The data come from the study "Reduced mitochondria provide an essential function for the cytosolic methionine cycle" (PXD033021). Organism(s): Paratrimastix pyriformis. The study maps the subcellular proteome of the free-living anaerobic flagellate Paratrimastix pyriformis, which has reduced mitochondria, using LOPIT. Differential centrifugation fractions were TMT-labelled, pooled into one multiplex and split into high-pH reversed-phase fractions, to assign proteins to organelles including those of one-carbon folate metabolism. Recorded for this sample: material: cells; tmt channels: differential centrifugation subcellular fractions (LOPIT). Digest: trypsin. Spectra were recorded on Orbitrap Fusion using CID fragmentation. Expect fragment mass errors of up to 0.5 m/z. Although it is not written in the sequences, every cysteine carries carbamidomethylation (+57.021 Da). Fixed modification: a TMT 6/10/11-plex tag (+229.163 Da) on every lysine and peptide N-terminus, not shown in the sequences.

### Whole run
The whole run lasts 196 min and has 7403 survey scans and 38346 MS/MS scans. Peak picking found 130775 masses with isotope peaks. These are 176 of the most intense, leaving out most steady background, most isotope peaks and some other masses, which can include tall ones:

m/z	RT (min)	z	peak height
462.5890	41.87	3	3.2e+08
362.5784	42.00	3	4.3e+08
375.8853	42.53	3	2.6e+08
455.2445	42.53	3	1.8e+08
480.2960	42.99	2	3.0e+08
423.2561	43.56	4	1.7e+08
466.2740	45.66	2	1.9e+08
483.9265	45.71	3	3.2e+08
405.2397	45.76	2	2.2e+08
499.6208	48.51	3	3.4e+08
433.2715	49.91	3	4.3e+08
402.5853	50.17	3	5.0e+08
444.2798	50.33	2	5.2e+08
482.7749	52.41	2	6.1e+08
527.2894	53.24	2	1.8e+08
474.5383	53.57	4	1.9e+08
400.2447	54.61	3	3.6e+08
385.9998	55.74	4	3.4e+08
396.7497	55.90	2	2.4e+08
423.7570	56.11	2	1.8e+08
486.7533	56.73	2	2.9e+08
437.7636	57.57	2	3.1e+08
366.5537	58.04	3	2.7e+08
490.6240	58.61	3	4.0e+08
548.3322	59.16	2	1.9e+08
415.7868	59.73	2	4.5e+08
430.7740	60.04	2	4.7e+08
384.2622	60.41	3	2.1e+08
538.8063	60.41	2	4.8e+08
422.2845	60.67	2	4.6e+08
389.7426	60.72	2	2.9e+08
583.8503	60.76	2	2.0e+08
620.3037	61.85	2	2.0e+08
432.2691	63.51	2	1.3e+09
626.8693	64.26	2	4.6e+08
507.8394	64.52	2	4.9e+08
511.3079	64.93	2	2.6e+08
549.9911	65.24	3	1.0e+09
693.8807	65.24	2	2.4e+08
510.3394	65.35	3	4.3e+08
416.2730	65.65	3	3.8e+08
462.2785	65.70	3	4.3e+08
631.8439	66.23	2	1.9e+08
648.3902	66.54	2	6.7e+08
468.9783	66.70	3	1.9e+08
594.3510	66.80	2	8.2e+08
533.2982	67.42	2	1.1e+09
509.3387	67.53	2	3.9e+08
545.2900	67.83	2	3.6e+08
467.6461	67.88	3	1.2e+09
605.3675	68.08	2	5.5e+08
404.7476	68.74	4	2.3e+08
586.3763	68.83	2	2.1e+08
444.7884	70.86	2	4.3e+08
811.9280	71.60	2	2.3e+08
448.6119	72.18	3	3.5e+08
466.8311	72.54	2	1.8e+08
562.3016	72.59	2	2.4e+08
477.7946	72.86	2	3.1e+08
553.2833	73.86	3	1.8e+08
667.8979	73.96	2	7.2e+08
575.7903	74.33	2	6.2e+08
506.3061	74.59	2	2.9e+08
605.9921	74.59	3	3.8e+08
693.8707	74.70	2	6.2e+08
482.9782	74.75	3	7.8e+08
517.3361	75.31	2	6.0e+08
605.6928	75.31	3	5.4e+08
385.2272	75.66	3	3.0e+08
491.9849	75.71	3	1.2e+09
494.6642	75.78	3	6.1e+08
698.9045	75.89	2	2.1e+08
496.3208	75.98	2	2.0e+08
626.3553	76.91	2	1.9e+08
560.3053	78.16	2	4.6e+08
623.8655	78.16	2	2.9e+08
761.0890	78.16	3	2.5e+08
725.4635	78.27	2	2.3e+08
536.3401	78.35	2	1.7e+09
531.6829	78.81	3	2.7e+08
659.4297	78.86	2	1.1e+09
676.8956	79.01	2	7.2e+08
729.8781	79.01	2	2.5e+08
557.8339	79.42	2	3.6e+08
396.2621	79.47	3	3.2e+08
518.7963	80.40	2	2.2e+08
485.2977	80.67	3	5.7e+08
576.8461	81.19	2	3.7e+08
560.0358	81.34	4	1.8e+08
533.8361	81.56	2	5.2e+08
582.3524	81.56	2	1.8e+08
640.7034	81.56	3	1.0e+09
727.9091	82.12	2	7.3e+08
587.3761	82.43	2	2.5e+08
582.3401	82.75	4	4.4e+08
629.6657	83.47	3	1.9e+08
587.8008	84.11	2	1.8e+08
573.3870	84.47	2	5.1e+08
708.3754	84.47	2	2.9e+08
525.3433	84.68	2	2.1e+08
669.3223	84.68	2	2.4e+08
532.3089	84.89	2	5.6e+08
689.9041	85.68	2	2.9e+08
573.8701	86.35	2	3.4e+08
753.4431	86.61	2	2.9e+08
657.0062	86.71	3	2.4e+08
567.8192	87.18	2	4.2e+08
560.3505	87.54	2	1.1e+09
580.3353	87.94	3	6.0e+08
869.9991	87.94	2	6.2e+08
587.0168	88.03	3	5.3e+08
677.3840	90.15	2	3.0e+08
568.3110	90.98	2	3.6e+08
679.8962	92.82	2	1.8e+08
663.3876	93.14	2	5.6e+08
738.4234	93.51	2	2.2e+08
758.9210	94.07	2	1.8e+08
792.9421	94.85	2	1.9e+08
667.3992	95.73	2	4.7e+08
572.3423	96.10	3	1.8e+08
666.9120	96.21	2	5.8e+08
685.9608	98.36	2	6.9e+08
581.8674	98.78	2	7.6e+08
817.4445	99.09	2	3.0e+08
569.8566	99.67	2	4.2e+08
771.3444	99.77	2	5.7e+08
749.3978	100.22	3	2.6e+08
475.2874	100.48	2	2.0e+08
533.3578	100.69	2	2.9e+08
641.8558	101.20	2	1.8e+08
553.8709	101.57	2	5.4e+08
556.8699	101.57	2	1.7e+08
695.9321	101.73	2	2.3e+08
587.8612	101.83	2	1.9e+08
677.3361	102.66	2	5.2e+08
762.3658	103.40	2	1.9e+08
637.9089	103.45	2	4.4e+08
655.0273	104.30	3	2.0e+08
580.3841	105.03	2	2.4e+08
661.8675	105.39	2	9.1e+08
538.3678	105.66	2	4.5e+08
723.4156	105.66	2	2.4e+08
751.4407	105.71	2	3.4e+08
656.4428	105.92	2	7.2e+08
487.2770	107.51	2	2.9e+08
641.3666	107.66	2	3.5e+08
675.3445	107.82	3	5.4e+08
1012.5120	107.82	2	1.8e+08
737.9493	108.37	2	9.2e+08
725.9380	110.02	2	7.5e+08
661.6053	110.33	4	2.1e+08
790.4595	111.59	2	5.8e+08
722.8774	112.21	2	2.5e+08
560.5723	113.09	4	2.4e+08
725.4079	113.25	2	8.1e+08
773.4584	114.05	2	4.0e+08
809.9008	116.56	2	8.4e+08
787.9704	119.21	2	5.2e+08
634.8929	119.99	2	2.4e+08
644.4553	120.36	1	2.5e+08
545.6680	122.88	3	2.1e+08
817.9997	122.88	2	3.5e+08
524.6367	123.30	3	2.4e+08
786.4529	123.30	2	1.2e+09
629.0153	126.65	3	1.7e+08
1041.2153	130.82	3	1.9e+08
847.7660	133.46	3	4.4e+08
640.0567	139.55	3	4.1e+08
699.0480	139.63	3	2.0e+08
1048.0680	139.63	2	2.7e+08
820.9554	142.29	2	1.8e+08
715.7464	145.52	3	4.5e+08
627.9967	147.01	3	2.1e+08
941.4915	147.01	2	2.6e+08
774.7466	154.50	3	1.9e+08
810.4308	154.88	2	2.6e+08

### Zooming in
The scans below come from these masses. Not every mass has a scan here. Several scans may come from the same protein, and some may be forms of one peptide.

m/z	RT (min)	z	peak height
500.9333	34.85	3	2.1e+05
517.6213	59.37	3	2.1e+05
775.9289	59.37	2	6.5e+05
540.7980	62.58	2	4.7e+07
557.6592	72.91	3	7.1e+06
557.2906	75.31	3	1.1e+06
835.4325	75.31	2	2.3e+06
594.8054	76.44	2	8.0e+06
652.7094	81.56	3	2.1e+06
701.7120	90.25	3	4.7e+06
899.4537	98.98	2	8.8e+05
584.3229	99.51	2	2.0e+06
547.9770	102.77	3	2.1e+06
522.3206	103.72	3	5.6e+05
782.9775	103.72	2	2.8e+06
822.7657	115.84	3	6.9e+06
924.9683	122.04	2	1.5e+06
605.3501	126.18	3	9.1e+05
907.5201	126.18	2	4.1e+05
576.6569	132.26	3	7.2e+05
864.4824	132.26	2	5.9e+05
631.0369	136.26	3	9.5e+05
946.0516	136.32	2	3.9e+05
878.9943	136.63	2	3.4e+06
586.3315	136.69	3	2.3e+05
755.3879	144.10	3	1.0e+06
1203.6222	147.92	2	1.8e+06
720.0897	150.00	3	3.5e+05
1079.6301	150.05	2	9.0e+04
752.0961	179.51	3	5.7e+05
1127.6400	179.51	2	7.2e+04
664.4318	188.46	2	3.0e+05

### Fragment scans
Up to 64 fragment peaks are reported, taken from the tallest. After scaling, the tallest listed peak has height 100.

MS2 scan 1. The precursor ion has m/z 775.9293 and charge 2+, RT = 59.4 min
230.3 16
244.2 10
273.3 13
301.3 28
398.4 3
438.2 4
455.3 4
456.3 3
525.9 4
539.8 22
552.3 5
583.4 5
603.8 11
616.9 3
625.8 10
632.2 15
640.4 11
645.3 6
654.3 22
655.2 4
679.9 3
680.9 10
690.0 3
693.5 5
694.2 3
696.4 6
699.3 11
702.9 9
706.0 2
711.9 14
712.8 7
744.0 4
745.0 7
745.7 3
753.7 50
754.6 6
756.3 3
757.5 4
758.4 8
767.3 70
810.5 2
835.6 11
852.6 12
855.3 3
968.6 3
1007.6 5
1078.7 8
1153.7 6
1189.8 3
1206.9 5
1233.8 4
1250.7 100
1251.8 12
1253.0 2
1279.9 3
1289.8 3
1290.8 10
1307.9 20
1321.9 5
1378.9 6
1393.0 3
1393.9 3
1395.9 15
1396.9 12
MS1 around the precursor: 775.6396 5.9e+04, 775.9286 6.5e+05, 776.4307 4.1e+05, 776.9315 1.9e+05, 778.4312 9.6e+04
First choice: APGQLRPEQTPQ - 99%
Ion assignments: 244.2 is y_2; 699.3 is y_6; 968.6 is y_8; 1153.7 is y_10; 1250.7 is y_11; 625.8 is y_11++; 301.3 is b_1; 398.4 is b_2; 583.4 is b_4; 696.4 is b_5; 852.6 is b_6; 1078.7 is b_8; 1206.9 is b_9; 1307.9 is b_10; 702.9 is b_11++; 835.6 is b_6-NH3; 1189.8 is b_9-NH3; 1289.8 is b_10-H2O; 1290.8 is b_10-NH3; 273.3 is a_1; 1279.9 is a_10; 539.8 is y_9-H2O++ or b_8++; 767.3 is parent-H2O++; 1251.8 is y_11 isotope

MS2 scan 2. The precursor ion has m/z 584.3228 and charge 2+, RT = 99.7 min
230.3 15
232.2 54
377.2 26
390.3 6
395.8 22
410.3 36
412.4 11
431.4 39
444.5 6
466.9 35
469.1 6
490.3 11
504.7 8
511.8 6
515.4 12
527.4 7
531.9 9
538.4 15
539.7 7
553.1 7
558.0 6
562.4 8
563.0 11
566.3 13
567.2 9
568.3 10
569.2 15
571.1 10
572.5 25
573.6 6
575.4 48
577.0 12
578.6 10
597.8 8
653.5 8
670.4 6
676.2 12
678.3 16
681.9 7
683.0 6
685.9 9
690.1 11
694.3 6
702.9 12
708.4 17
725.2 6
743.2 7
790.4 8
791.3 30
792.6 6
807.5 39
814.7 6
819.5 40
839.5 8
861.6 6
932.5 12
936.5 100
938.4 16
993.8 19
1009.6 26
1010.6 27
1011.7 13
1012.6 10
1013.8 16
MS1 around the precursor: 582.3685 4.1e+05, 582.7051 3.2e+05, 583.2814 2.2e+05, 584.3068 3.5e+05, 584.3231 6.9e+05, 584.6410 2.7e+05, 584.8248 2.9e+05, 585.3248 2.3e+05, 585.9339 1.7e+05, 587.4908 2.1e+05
First choice: FISMVEGR - 85%
Ion assignments: 232.2 is y_2; 678.3 is y_6; 791.3 is y_7; 377.2 is b_1; 490.3 is b_2; 708.4 is b_4; 807.5 is b_5; 936.5 is b_6; 790.4 is b_5-NH3; 575.4 is parent-H2O++

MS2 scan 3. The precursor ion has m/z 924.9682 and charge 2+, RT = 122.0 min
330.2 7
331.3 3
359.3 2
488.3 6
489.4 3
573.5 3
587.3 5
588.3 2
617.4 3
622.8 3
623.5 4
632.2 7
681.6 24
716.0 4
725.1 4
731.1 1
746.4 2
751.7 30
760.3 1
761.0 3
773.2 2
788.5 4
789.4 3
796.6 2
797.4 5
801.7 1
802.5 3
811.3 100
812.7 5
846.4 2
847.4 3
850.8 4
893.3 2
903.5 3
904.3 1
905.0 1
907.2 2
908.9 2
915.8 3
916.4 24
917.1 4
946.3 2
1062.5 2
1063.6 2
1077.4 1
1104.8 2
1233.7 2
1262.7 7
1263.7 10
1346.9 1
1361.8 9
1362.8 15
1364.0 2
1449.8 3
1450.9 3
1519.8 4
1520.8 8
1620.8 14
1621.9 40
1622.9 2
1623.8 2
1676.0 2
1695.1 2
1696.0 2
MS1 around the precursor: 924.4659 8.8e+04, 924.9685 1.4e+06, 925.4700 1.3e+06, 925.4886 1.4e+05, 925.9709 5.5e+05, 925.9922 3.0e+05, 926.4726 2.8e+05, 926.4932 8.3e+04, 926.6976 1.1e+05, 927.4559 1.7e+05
First choice: VDESADSETVVSATPL - 99%
Ion assignments: 330.2 is y_3; 488.3 is y_5; 587.3 is y_6; 1520.8 is y_15; 573.5 is b_3; 1062.5 is b_8; 1262.7 is b_10; 1361.8 is b_11; 1519.8 is b_13; 1620.8 is b_14

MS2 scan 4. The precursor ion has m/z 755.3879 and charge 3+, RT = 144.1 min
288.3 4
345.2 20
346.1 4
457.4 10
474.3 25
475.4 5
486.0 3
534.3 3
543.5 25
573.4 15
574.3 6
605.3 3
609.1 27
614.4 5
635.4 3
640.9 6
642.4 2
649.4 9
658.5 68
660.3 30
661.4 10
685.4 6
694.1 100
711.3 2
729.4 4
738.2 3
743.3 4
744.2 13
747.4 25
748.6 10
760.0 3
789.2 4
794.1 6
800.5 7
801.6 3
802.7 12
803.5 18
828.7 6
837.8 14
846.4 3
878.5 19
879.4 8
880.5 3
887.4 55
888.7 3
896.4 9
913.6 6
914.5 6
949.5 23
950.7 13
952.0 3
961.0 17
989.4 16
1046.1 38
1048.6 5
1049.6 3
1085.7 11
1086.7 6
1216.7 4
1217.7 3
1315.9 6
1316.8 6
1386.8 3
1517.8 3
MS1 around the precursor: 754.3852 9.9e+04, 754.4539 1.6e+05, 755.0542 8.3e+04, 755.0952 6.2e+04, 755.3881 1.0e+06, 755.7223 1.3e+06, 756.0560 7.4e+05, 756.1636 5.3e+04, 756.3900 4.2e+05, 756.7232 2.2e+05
First choice: ELAAEGLGDMVAMSSVEGLR - 99%
Ion assignments: 288.3 is y_2; 345.2 is y_3; 474.3 is y_4; 573.4 is y_5; 660.3 is y_6; 747.4 is y_7; 878.5 is y_8; 949.5 is y_9; 1048.6 is y_10; 614.4 is b_4; 800.5 is b_6; 913.6 is b_7; 1085.7 is b_9; 1216.7 is b_10; 609.1 is b_10++; 658.5 is b_11++; 1386.8 is b_12; 694.1 is b_12++; 1517.8 is b_13; 802.7 is b_14++; 846.4 is b_15++; 961.0 is b_17++; 989.4 is b_18++; 642.4 is y_6-H2O; 729.4 is y_7-H2O; 649.4 is b_11-H2O++; 794.1 is b_14-H2O++; 457.4 is b_7++ or y_4-NH3; 543.5 is b_9++ or b_3; 574.3 is y_5 isotope; 661.4 is y_6 isotope; 801.6 is b_6 isotope; 879.4 is y_8 isotope; 1049.6 is y_10 isotope; 1086.7 is b_9 isotope; 1217.7 is b_10 isotope

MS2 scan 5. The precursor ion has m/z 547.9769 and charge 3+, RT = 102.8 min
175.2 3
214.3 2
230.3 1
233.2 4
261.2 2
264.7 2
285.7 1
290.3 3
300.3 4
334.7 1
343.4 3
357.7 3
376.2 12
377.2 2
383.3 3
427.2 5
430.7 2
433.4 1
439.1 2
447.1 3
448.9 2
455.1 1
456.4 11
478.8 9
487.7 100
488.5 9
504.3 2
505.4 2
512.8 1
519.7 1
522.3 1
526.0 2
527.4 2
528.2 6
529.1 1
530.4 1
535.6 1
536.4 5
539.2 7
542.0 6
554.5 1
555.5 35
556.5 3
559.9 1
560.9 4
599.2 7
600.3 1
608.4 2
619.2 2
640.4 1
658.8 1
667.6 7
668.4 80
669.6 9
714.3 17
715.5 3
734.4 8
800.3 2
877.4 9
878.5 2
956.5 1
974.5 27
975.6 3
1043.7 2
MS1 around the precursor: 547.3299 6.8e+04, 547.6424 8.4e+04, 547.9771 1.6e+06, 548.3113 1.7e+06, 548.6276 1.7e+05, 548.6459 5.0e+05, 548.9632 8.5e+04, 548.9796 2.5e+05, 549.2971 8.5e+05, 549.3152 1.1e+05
First choice: ILVIPYDATHDR - 99%
Ion assignments: 175.2 is y_1; 290.3 is y_2; 427.2 is y_3; 528.2 is y_4; 599.2 is y_5; 300.3 is y_5++; 714.3 is y_6; 357.7 is y_6++; 877.4 is y_7; 974.5 is y_8; 487.7 is y_8++; 343.4 is b_1; 456.4 is b_2; 555.5 is b_3; 668.4 is b_4; 1043.7 is b_7; 734.4 is b_11++; 478.8 is y_8-H2O++; 542.0 is parent-H2O+++; 529.1 is y_4 isotope; 556.5 is b_3 isotope; 600.3 is y_5 isotope; 669.6 is b_4 isotope; 715.5 is y_6 isotope; 878.5 is y_7 isotope; 975.6 is y_8 isotope

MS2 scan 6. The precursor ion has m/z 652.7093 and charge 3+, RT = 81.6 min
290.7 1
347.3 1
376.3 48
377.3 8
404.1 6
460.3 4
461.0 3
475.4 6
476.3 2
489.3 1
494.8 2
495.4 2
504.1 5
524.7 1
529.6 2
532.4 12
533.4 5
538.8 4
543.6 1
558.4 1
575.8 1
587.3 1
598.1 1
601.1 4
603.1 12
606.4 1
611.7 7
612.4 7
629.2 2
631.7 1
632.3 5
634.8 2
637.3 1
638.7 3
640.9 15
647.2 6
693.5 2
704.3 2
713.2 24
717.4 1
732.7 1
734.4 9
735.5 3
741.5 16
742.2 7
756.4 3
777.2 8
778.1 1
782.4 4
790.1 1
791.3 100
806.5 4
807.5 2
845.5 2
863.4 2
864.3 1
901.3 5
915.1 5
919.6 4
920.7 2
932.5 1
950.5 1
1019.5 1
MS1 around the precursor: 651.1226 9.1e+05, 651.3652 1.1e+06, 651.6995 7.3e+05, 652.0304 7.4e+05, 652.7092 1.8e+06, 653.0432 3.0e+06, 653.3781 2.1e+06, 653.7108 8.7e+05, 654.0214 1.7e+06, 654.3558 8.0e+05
First choice: HNVLIISSESDGVK - 99%
Ion assignments: 376.3 is y_1; 475.4 is y_2; 532.4 is y_3; 734.4 is y_5; 863.4 is y_6; 632.3 is y_10++; 693.5 is b_4; 806.5 is b_5; 919.6 is b_6; 460.3 is b_6++; 713.2 is b_11++; 741.5 is b_12++; 791.3 is b_13++; 603.1 is b_9-H2O++; 377.3 is y_1 isotope; 476.3 is y_2 isotope; 533.4 is y_3 isotope; 735.5 is y_5 isotope; 807.5 is b_5 isotope; 864.3 is y_6 isotope; 920.7 is b_6 isotope

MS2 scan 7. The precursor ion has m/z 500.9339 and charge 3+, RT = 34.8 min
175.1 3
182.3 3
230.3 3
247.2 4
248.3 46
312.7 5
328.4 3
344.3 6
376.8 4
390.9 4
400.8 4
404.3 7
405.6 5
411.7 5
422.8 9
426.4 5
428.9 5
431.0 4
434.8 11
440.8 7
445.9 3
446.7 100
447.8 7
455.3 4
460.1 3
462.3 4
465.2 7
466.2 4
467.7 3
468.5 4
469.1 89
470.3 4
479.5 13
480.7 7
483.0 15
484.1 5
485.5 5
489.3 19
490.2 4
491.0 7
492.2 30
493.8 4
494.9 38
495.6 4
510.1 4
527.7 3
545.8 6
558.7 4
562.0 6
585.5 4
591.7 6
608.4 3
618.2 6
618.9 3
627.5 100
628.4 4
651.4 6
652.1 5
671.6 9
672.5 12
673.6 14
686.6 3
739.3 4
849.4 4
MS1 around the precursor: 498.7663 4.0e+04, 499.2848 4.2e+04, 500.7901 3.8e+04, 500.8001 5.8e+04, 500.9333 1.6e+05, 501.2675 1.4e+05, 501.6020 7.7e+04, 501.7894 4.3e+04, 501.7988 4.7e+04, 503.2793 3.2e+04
First choice: no peptide assigned

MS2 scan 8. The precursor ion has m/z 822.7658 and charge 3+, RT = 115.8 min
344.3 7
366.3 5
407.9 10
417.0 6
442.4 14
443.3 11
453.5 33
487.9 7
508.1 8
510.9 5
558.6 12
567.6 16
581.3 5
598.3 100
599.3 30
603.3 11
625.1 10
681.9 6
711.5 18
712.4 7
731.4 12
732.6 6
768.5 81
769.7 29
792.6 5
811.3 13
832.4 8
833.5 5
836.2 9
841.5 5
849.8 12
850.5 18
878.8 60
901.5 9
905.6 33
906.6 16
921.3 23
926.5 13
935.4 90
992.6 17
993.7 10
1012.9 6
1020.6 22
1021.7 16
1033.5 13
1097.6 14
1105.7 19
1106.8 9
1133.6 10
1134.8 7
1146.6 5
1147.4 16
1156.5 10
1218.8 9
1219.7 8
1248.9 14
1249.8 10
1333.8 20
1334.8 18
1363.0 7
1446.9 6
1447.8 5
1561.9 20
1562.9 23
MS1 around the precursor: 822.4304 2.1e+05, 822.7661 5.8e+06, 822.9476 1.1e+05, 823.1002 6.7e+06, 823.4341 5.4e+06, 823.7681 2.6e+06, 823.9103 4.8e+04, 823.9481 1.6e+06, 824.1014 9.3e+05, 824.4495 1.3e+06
First choice: NVCQTCILDLDHGLPVQVR - 99%
Ion assignments: 598.3 is y_5; 711.5 is y_6; 768.5 is y_7; 905.6 is y_8; 453.5 is y_8++; 1020.6 is y_9; 510.9 is y_9++; 1133.6 is y_10; 567.6 is y_10++; 1248.9 is y_11; 625.1 is y_11++; 1012.9 is y_17++; 344.3 is b_1; 603.3 is b_3; 731.4 is b_4; 366.3 is b_4++; 832.4 is b_5; 992.6 is b_6; 1105.7 is b_7; 1218.8 is b_8; 1333.8 is b_9; 1446.9 is b_10; 1561.9 is b_11; 878.8 is b_13++; 935.4 is b_14++; 1033.5 is b_16++; 1146.6 is b_18++; 581.3 is y_5-NH3; 558.6 is y_10-H2O++; 599.3 is y_5 isotope; 712.4 is y_6 isotope; 732.6 is b_4 isotope; 833.5 is b_5 isotope; 906.6 is y_8 isotope; 993.7 is b_6 isotope; 1021.7 is y_9 isotope; 1106.8 is b_7 isotope; 1134.8 is y_10 isotope; 1219.7 is b_8 isotope; 1249.8 is y_11 isotope; 1334.8 is b_9 isotope; 1447.8 is b_10 isotope; 1562.9 is b_11 isotope

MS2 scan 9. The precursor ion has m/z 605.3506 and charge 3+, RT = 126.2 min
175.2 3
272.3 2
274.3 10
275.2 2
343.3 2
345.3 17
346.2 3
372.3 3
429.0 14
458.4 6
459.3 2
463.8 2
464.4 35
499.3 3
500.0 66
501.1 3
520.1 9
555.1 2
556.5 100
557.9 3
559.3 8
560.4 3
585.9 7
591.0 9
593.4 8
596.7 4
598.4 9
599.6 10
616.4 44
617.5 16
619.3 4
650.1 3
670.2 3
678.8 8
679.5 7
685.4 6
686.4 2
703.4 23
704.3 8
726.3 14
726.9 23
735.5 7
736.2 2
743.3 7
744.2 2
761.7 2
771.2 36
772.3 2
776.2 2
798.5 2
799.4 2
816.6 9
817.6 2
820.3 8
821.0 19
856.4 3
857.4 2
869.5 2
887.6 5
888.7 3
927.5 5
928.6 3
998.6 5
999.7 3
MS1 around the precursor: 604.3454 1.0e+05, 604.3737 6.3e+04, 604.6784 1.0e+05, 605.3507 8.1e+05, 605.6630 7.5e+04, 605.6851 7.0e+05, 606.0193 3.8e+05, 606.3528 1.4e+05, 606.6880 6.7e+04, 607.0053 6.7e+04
First choice: QGAEGALAALSGTLAVR - 99%
Ion assignments: 175.2 is y_1; 274.3 is y_2; 345.3 is y_3; 559.3 is y_5; 616.4 is y_6; 703.4 is y_7; 816.6 is y_8; 887.6 is y_9; 743.3 is b_6; 856.4 is b_7; 429.0 is b_7++; 927.5 is b_8; 464.4 is b_8++; 998.6 is b_9; 500.0 is b_9++; 556.5 is b_10++; 678.8 is b_13++; 735.5 is b_14++; 771.2 is b_15++; 821.0 is b_16++; 685.4 is y_7-H2O; 798.5 is y_8-H2O; 591.0 is b_11-H2O++; 598.4 is y_6-H2O or b_4-NH3; 726.3 is b_6-NH3 or b_14-H2O++; 560.4 is y_5 isotope; 617.5 is y_6 isotope; 704.3 is y_7 isotope; 744.2 is b_6 isotope; 817.6 is y_8 isotope; 857.4 is b_7 isotope; 888.7 is y_9 isotope; 928.6 is b_8 isotope; 999.7 is b_9 isotope

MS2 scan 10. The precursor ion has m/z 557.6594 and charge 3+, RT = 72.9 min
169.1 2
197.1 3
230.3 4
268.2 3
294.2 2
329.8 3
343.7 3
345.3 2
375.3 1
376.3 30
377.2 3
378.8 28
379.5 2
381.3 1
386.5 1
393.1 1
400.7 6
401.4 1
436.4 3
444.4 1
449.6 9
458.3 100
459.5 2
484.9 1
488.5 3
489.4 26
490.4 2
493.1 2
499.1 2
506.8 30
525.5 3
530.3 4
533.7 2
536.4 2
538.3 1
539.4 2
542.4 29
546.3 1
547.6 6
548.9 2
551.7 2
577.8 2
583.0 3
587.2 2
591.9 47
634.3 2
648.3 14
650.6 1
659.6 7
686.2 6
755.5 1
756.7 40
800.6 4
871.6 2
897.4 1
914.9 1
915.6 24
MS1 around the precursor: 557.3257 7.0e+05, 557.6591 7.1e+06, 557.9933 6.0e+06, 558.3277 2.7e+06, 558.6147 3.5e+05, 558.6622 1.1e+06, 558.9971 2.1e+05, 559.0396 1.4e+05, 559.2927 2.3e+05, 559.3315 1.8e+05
First choice: YHGVNDPVAIK - 99%
Ion assignments: 376.3 is y_1; 489.4 is y_2; 659.6 is y_4; 756.7 is y_5; 378.8 is y_5++; 871.6 is y_6; 436.4 is y_6++; 530.3 is b_2; 343.7 is b_4++; 800.6 is b_5; 400.7 is b_5++; 915.6 is b_6; 458.3 is b_6++; 506.8 is b_7++; 591.9 is b_9++; 648.3 is b_10++; 542.4 is y_3-H2O; 449.6 is b_6-H2O++; 583.0 is b_9-H2O++; 377.2 is y_1 isotope; 490.4 is y_2 isotope

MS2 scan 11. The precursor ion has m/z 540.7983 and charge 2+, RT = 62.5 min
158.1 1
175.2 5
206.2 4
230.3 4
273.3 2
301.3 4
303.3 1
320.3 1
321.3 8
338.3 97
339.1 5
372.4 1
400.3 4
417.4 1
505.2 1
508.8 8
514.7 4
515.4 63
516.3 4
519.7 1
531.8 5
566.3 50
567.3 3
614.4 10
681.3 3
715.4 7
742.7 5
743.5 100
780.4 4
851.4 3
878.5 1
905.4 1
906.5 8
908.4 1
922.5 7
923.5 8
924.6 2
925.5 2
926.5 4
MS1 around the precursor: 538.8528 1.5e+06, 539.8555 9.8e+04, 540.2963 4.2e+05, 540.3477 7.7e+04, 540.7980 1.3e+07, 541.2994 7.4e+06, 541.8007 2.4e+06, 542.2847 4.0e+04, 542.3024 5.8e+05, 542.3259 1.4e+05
First choice: AVDVEYR - 99%
Ion assignments: 175.2 is y_1; 338.3 is y_2; 566.3 is y_4; 681.3 is y_5; 780.4 is y_6; 301.3 is b_1; 400.3 is b_2; 515.4 is b_3; 614.4 is b_4; 743.5 is b_5; 906.5 is b_6; 320.3 is y_2-H2O; 321.3 is y_2-NH3; 273.3 is a_1; 372.4 is a_2; 715.4 is a_5; 531.8 is parent-H2O++; 516.3 is b_3 isotope; 567.3 is y_4 isotope

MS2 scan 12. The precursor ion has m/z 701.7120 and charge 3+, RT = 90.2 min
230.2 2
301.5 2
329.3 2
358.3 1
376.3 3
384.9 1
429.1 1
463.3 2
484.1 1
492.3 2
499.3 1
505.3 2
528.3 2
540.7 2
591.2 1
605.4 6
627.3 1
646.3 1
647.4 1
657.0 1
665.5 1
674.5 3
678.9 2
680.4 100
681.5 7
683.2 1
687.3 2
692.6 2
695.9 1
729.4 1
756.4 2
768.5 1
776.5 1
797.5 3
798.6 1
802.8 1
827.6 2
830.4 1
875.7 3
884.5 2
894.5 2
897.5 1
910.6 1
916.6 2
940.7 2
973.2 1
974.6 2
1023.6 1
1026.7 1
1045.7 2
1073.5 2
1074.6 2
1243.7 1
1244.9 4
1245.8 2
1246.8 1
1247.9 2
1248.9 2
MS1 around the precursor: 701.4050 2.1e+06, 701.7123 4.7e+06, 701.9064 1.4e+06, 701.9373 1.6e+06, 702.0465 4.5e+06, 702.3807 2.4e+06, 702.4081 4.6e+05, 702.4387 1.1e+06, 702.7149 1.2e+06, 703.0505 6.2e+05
First choice: VRPGEAQLEFTM[Oxidation]LNPR - 90%
Ion assignments: 329.3 is b_1; 540.7 is b_8++; 605.4 is b_9++

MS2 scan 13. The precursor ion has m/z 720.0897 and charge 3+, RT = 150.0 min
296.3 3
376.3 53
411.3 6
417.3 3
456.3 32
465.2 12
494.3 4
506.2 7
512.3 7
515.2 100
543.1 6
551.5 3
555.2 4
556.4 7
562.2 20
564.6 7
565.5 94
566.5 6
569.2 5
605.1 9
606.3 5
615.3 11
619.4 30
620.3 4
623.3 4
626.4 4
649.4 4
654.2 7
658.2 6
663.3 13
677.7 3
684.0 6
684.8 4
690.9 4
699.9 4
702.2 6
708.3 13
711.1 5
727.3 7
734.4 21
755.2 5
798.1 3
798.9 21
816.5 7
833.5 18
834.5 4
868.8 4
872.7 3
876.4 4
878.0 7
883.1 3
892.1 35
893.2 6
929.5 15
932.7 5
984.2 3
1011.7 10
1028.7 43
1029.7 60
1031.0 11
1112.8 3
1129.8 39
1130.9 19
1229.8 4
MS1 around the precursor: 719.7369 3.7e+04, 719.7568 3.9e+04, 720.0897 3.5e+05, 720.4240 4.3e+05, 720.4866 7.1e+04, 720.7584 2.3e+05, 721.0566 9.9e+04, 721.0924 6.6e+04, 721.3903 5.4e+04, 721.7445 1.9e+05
First choice: VSLDATLVTPVVDGWK - 99%
Ion assignments: 376.3 is y_1; 562.2 is y_2; 619.4 is y_3; 734.4 is y_4; 833.5 is y_5; 932.7 is y_6; 1029.7 is y_7; 1229.8 is y_9; 615.3 is y_9++; 929.5 is b_7; 1028.7 is b_8; 515.2 is b_8++; 1129.8 is b_9; 565.5 is b_9++; 798.9 is b_14++; 892.1 is b_15++; 1011.7 is y_7-H2O; 626.4 is b_4-H2O; 605.1 is b_10-H2O++; 663.3 is b_11++ or y_10-H2O++; 620.3 is y_3 isotope; 834.5 is y_5 isotope; 1130.9 is b_9 isotope

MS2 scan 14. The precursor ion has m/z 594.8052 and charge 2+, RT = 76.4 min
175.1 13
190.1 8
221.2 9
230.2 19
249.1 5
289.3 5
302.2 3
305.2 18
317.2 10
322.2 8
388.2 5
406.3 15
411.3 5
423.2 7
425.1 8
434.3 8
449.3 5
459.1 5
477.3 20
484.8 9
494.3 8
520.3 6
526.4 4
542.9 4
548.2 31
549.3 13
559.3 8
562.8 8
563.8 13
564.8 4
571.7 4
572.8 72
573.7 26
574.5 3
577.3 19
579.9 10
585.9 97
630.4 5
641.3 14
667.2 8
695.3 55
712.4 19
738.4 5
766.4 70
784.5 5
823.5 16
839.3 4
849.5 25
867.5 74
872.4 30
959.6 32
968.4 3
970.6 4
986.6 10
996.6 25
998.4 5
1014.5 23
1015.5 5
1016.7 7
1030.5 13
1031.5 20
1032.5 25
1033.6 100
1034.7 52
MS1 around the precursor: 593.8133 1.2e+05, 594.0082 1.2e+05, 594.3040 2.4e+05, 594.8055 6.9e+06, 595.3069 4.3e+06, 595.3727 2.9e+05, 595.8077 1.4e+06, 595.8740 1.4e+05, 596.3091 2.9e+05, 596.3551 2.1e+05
First choice: SCAFATFR - 99%
Ion assignments: 175.1 is y_1; 322.2 is y_2; 423.2 is y_3; 494.3 is y_4; 641.3 is y_5; 712.4 is y_6; 872.4 is y_7; 317.2 is b_1; 477.3 is b_2; 548.2 is b_3; 695.3 is b_4; 766.4 is b_5; 867.5 is b_6; 1014.5 is b_7; 305.2 is y_2-NH3; 406.3 is y_3-NH3; 849.5 is b_6-H2O; 996.6 is b_7-H2O; 289.3 is a_1; 449.3 is a_2; 520.3 is a_3; 738.4 is a_5; 585.9 is parent-H2O++; 549.3 is b_3 isotope; 1015.5 is b_7 isotope

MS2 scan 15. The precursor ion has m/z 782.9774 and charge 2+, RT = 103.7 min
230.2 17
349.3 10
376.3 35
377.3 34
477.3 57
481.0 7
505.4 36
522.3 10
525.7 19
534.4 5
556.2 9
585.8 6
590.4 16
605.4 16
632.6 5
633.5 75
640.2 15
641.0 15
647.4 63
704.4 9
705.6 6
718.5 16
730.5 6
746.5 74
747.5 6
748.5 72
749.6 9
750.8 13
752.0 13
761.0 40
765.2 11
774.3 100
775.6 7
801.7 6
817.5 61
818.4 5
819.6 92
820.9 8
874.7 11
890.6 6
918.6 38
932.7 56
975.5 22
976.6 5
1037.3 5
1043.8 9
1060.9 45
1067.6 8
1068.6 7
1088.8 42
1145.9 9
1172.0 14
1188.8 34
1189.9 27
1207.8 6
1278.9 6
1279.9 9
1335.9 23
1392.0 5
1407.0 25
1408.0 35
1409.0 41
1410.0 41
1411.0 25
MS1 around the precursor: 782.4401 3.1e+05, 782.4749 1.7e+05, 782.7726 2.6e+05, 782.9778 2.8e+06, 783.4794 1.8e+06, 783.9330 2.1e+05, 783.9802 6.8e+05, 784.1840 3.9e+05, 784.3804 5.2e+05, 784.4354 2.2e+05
First choice: FQQLATGITK - 99%
Ion assignments: 376.3 is y_1; 590.4 is y_3; 647.4 is y_4; 748.5 is y_5; 819.6 is y_6; 932.7 is y_7; 1060.9 is y_8; 1188.8 is y_9; 505.4 is b_2; 633.5 is b_3; 746.5 is b_4; 817.5 is b_5; 918.6 is b_6; 975.5 is b_7; 1088.8 is b_8; 730.5 is y_5-H2O; 801.7 is y_6-H2O; 1043.8 is y_8-NH3; 349.3 is a_1; 605.4 is a_3; 718.5 is a_4; 890.6 is a_6; 477.3 is y_2 or a_2; 774.3 is parent-H2O++; 747.5 is b_4 isotope; 749.6 is y_5 isotope; 818.4 is b_5 isotope; 976.6 is b_7 isotope; 1189.9 is y_9 isotope

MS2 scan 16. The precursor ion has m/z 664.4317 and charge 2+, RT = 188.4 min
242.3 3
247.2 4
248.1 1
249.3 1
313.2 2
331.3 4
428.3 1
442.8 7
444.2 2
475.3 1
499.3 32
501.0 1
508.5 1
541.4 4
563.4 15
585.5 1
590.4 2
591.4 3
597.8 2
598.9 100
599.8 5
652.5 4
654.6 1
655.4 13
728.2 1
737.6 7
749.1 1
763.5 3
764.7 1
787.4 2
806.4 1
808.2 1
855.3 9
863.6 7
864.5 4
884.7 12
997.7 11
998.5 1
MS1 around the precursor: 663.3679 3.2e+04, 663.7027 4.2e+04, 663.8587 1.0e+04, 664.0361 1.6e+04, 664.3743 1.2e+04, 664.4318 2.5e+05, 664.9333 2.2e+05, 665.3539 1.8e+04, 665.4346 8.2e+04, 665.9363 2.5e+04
First choice: VVLPVFIQAL - 99%
Ion assignments: 331.3 is y_3; 591.4 is y_5; 541.4 is b_3; 737.6 is b_5; 884.7 is b_6; 997.7 is b_7; 655.4 is parent-H2O++; 998.5 is b_7 isotope

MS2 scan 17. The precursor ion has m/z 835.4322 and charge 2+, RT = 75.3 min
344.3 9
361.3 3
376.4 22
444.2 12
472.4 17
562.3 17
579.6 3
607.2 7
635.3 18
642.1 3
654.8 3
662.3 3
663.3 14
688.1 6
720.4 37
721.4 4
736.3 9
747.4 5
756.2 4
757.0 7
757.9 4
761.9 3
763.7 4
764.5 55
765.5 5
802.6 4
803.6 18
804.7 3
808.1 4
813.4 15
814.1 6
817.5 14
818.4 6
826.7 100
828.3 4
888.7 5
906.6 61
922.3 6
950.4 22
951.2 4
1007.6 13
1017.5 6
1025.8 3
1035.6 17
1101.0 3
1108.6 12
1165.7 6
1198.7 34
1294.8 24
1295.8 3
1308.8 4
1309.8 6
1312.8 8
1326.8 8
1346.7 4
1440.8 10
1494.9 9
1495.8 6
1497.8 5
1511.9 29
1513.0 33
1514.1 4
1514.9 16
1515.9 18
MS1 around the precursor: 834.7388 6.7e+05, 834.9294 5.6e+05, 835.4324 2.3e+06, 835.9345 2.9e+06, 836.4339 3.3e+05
First choice: NQYEWGTGEK - 99%
Ion assignments: 376.4 is y_1; 562.3 is y_3; 663.3 is y_4; 720.4 is y_5; 906.6 is y_6; 1035.6 is y_7; 1198.7 is y_8; 1326.8 is y_9; 344.3 is b_1; 472.4 is b_2; 635.3 is b_3; 764.5 is b_4; 950.4 is b_5; 1007.6 is b_6; 1108.6 is b_7; 1165.7 is b_8; 1294.8 is b_9; 888.7 is y_6-H2O; 1017.5 is y_7-H2O; 1308.8 is y_9-H2O; 1309.8 is y_9-NH3; 747.4 is b_4-NH3; 444.2 is a_2; 826.7 is parent-H2O++; 721.4 is y_5 isotope; 765.5 is b_4 isotope; 951.2 is b_5 isotope; 1295.8 is b_9 isotope

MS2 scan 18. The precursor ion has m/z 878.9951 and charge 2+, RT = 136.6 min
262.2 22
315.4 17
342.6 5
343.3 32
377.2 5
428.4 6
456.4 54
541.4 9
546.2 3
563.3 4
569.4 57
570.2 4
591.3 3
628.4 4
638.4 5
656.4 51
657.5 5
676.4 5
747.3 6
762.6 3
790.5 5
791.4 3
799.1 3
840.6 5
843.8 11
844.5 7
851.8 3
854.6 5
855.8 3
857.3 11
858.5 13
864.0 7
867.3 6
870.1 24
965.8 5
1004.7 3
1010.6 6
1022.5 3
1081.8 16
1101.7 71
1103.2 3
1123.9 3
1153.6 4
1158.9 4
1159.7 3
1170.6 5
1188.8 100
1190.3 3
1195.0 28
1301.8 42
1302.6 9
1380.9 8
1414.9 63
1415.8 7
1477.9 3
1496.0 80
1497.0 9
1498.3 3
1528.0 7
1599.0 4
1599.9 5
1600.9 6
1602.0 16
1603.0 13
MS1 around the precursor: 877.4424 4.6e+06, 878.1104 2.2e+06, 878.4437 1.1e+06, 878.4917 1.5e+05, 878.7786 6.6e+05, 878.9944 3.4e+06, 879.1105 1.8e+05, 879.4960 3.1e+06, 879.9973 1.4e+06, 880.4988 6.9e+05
First choice: ILLSPEQALWDSR - 99%
Ion assignments: 262.2 is y_2; 377.2 is y_3; 563.3 is y_4; 676.4 is y_5; 1004.7 is y_8; 1101.7 is y_9; 1188.8 is y_10; 1301.8 is y_11; 1414.9 is y_12; 343.3 is b_1; 456.4 is b_2; 569.4 is b_3; 656.4 is b_4; 1010.6 is b_7; 1081.8 is b_8; 1195.0 is b_9; 1380.9 is b_10; 1496.0 is b_11; 546.2 is y_4-NH3; 857.3 is y_7-H2O; 858.5 is y_7-NH3; 1170.6 is y_10-H2O; 1477.9 is b_11-H2O; 315.4 is a_1; 428.4 is a_2; 541.4 is a_3; 854.6 is a_6; 870.1 is parent-H2O++; 570.2 is b_3 isotope; 657.5 is b_4 isotope; 1302.6 is y_11 isotope; 1415.8 is y_12 isotope; 1497.0 is b_11 isotope

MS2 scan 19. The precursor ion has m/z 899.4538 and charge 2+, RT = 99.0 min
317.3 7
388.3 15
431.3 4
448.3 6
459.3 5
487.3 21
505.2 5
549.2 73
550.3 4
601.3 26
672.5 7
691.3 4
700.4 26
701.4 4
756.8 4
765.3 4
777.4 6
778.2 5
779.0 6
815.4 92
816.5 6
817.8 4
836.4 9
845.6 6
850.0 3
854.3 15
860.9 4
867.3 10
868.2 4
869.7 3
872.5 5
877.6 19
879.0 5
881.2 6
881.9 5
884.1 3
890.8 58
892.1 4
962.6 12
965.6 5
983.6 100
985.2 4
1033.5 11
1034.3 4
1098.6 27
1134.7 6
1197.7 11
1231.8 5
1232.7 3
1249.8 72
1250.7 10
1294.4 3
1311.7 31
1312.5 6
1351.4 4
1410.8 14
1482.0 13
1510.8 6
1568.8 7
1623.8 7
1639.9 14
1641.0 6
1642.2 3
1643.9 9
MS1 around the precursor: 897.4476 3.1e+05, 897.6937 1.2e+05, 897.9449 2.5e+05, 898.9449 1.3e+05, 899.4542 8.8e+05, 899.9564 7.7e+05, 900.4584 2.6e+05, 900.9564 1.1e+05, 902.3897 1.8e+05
First choice: SAVNVDFATDTCIR - 99%
Ion assignments: 448.3 is y_3; 549.2 is y_4; 765.3 is y_6; 836.4 is y_7; 983.6 is y_8; 1098.6 is y_9; 1197.7 is y_10; 1311.7 is y_11; 1410.8 is y_12; 1482.0 is y_13; 317.3 is b_1; 388.3 is b_2; 487.3 is b_3; 601.3 is b_4; 700.4 is b_5; 815.4 is b_6; 962.6 is b_7; 1033.5 is b_8; 1134.7 is b_9; 1249.8 is b_10; 1510.8 is b_12; 1623.8 is b_13; 431.3 is y_3-NH3; 965.6 is y_8-H2O; 1231.8 is b_10-H2O; 459.3 is a_3; 672.5 is a_5; 890.8 is parent-H2O++; 550.3 is y_4 isotope; 701.4 is b_5 isotope; 816.5 is b_6 isotope; 1250.7 is b_10 isotope

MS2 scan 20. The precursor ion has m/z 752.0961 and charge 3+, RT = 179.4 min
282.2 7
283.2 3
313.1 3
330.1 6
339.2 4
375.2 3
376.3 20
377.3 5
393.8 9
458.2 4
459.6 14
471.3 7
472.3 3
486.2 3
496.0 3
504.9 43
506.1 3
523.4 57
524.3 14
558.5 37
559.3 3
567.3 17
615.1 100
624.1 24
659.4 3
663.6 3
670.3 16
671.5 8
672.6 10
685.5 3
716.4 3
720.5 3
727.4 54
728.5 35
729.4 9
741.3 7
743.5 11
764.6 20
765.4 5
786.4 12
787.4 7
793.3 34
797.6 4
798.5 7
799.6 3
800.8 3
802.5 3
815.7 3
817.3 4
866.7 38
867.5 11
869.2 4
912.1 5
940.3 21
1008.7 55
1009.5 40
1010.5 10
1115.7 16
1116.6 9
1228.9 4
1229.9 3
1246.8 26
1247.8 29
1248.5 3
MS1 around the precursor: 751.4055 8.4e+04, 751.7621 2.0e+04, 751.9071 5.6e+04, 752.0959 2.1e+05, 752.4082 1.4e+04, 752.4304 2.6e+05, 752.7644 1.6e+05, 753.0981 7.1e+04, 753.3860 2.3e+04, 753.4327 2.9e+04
First choice: GLAPFAMESLPLAGFFK - 99%
Ion assignments: 376.3 is y_1; 523.4 is y_2; 670.3 is y_3; 727.4 is y_4; 798.5 is y_5; 1008.7 is y_7; 504.9 is y_7++; 471.3 is b_3; 786.4 is b_6; 393.8 is b_6++; 459.6 is b_7++; 567.3 is b_9++; 1246.8 is b_10; 624.1 is b_10++; 672.6 is b_11++; 764.6 is b_13++; 793.3 is b_14++; 866.7 is b_15++; 940.3 is b_16++; 1115.7 is b_9-H2O; 558.5 is b_9-H2O++; 615.1 is b_10-H2O++; 377.3 is y_1 isotope; 472.3 is b_3 isotope; 524.3 is y_2 isotope; 671.5 is y_3 isotope; 787.4 is b_6 isotope; 799.6 is y_5 isotope; 1009.5 is y_7 isotope; 1116.6 is b_9-H2O isotope

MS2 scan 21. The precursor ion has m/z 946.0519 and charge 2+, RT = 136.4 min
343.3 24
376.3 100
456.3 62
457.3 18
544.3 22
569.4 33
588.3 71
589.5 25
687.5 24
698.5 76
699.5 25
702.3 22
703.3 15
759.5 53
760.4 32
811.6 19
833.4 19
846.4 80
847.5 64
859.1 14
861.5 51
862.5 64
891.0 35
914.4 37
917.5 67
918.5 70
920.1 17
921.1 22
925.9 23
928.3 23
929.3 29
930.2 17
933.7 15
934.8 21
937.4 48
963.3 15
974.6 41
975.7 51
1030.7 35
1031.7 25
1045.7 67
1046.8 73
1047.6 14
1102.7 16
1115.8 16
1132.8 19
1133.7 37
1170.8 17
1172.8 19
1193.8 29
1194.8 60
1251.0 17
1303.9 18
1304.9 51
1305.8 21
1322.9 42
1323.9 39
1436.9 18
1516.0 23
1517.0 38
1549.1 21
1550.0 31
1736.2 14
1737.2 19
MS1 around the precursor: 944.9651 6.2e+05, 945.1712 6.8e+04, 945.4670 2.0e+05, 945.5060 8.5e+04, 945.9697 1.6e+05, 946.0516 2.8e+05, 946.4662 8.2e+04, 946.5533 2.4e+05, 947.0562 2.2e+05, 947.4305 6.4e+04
First choice: ILIEYLASGNPDK - 99%
Ion assignments: 376.3 is y_1; 588.3 is y_3; 759.5 is y_5; 846.4 is y_6; 917.5 is y_7; 1030.7 is y_8; 1193.8 is y_9; 1322.9 is y_10; 343.3 is b_1; 456.3 is b_2; 569.4 is b_3; 698.5 is b_4; 861.5 is b_5; 974.6 is b_6; 1045.7 is b_7; 1132.8 is b_8; 1303.9 is b_10; 1516.0 is b_12; 937.4 is parent-H2O++; 457.3 is b_2 isotope; 589.5 is y_3 isotope; 699.5 is b_4 isotope; 760.4 is y_5 isotope; 1031.7 is y_8 isotope; 1323.9 is y_10 isotope

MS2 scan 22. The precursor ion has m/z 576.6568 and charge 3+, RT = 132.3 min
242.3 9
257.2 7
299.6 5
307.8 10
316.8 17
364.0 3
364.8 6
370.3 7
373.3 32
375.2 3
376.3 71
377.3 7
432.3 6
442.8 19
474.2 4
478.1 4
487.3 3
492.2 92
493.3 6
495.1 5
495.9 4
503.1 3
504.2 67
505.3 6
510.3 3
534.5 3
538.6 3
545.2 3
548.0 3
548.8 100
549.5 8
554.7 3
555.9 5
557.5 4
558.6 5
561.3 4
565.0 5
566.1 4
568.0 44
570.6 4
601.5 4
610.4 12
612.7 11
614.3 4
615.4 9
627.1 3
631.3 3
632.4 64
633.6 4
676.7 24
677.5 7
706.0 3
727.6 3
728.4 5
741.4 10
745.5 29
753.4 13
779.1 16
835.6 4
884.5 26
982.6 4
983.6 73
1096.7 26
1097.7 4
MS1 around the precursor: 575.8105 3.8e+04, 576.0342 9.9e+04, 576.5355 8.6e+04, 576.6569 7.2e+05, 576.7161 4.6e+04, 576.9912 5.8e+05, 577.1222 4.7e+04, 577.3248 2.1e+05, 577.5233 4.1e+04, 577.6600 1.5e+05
First choice: DFFNMVIQQK - 99%
Ion assignments: 376.3 is y_1; 504.2 is y_2; 632.4 is y_3; 316.8 is y_3++; 745.5 is y_4; 373.3 is y_4++; 753.4 is b_4; 884.5 is b_5; 442.8 is b_5++; 983.6 is b_6; 1096.7 is b_7; 548.8 is b_7++; 612.7 is b_8++; 676.7 is b_9++; 487.3 is y_2-NH3; 615.4 is y_3-NH3; 492.2 is b_2 or b_6++; 377.3 is y_1 isotope; 505.3 is y_2 isotope; 1097.7 is b_7 isotope

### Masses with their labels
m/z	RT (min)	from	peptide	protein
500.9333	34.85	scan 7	unknown	-
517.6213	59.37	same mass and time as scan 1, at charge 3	APGQLRPEQTPQ	Pre-mRNA-splicing factor RBM22 (A0ABQ8UN12)
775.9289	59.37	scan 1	APGQLRPEQTPQ	Pre-mRNA-splicing factor RBM22 (A0ABQ8UN12)
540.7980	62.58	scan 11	AVDVEYR	Dolichyl-diphosphooligosaccharide--protein glycosyltransferase 48 kDa subunit (A0ABQ8UM99)
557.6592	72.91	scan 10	YHGVNDPVAIK	Pre-mRNA-splicing factor RBM22 (A0ABQ8UN12)
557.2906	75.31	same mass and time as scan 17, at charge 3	NQYEWGTGEK	folate gamma-glutamyl hydrolase (A0ABQ8UBF3)
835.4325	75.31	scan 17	NQYEWGTGEK	folate gamma-glutamyl hydrolase (A0ABQ8UBF3)
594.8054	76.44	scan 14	SCAFATFR	Pre-mRNA-splicing factor RBM22 (A0ABQ8UN12)
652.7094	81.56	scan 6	HNVLIISSESDGVK	Dolichyl-diphosphooligosaccharide--protein glycosyltransferase 48 kDa subunit (A0ABQ8UM99)
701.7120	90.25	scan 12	VRPGEAQLEFTM[Oxidation]LNPR	Dolichyl-diphosphooligosaccharide--protein glycosyltransferase 48 kDa subunit (A0ABQ8UM99)
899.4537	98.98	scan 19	SAVNVDFATDTCIR	DExH-box ATP-dependent RNA helicase DExH5 (A0ABQ8UQR5)
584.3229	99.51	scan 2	FISMVEGR	folate gamma-glutamyl hydrolase (A0ABQ8UBF3)
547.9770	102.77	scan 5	ILVIPYDATHDR	folate gamma-glutamyl hydrolase (A0ABQ8UBF3)
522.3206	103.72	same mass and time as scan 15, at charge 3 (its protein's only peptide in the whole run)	FQQLATGITK	Uncharacterized protein (A0ABQ8UR88) (rests on one peptide)
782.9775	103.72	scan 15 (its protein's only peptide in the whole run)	FQQLATGITK	Uncharacterized protein (A0ABQ8UR88) (rests on one peptide)
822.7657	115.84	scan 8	NVCQTCILDLDHGLPVQVR	Pre-mRNA-splicing factor RBM22 (A0ABQ8UN12)
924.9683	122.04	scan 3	VDESADSETVVSATPL	Dolichyl-diphosphooligosaccharide--protein glycosyltransferase 48 kDa subunit (A0ABQ8UM99)
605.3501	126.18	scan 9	QGAEGALAALSGTLAVR	Pre-mRNA-splicing factor RBM22 (A0ABQ8UN12)
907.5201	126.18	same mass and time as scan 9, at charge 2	QGAEGALAALSGTLAVR	Pre-mRNA-splicing factor RBM22 (A0ABQ8UN12)
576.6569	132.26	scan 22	DFFNMVIQQK	Pre-mRNA-splicing factor RBM22 (A0ABQ8UN12)
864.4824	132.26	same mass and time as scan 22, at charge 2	DFFNMVIQQK	Pre-mRNA-splicing factor RBM22 (A0ABQ8UN12)
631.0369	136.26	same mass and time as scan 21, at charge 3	ILIEYLASGNPDK	Stalled ribosome sensor GCN1-like HEAT repeats region domain-containing protein (A0ABQ8UUW6)
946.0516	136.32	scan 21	ILIEYLASGNPDK	Stalled ribosome sensor GCN1-like HEAT repeats region domain-containing protein (A0ABQ8UUW6)
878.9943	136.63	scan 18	ILLSPEQALWDSR	Stalled ribosome sensor GCN1-like HEAT repeats region domain-containing protein (A0ABQ8UUW6)
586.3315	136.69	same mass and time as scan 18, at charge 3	ILLSPEQALWDSR	Stalled ribosome sensor GCN1-like HEAT repeats region domain-containing protein (A0ABQ8UUW6)
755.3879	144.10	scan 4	ELAAEGLGDMVAMSSVEGLR	Stalled ribosome sensor GCN1-like HEAT repeats region domain-containing protein (A0ABQ8UUW6)
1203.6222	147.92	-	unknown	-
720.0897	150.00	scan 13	VSLDATLVTPVVDGWK	DExH-box ATP-dependent RNA helicase DExH5 (A0ABQ8UQR5)
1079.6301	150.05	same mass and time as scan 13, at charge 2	VSLDATLVTPVVDGWK	DExH-box ATP-dependent RNA helicase DExH5 (A0ABQ8UQR5)
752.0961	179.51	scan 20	GLAPFAMESLPLAGFFK	DExH-box ATP-dependent RNA helicase DExH5 (A0ABQ8UQR5)
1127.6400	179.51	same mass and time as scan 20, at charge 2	GLAPFAMESLPLAGFFK	DExH-box ATP-dependent RNA helicase DExH5 (A0ABQ8UQR5)
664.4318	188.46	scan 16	VVLPVFIQAL	Stalled ribosome sensor GCN1-like HEAT repeats region domain-containing protein (A0ABQ8UUW6)

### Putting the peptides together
- Scans 1, 8, 9, 10, 14 and 22: 6 peptides of Pre-mRNA-splicing factor RBM22 (PAPYR_4879, A0ABQ8UN12). These scans cover residues 69-87, 110-119, 195-205, 261-268, 271-287 and 422-433 of its 474 residues.
- Scans 2, 5 and 17: 3 peptides of folate gamma-glutamyl hydrolase (PAPYR_10530, A0ABQ8UBF3). These scans cover residues 59-70, 221-228 and 242-251 of its 310 residues.
- Scans 3, 6, 11 and 12: 4 peptides of Dolichyl-diphosphooligosaccharide--protein glycosyltransferase 48 kDa subunit (PAPYR_4005, A0ABQ8UM99). These scans cover residues 107-120, 130-145, 241-247 and 305-320 of its 415 residues.
- Scans 4, 16, 18 and 21: 4 peptides of Stalled ribosome sensor GCN1-like HEAT repeats region domain-containing protein (PAPYR_2126, A0ABQ8UUW6). These scans cover residues 236-248, 576-585, 594-613 and 795-807 of its 1049 residues.
- Scans 13, 19 and 20: 3 peptides of DExH-box ATP-dependent RNA helicase DExH5 (PAPYR_2086, A0ABQ8UQR5). These scans cover residues 1951-1966, 2013-2026 and 2147-2163 of its 2582 residues.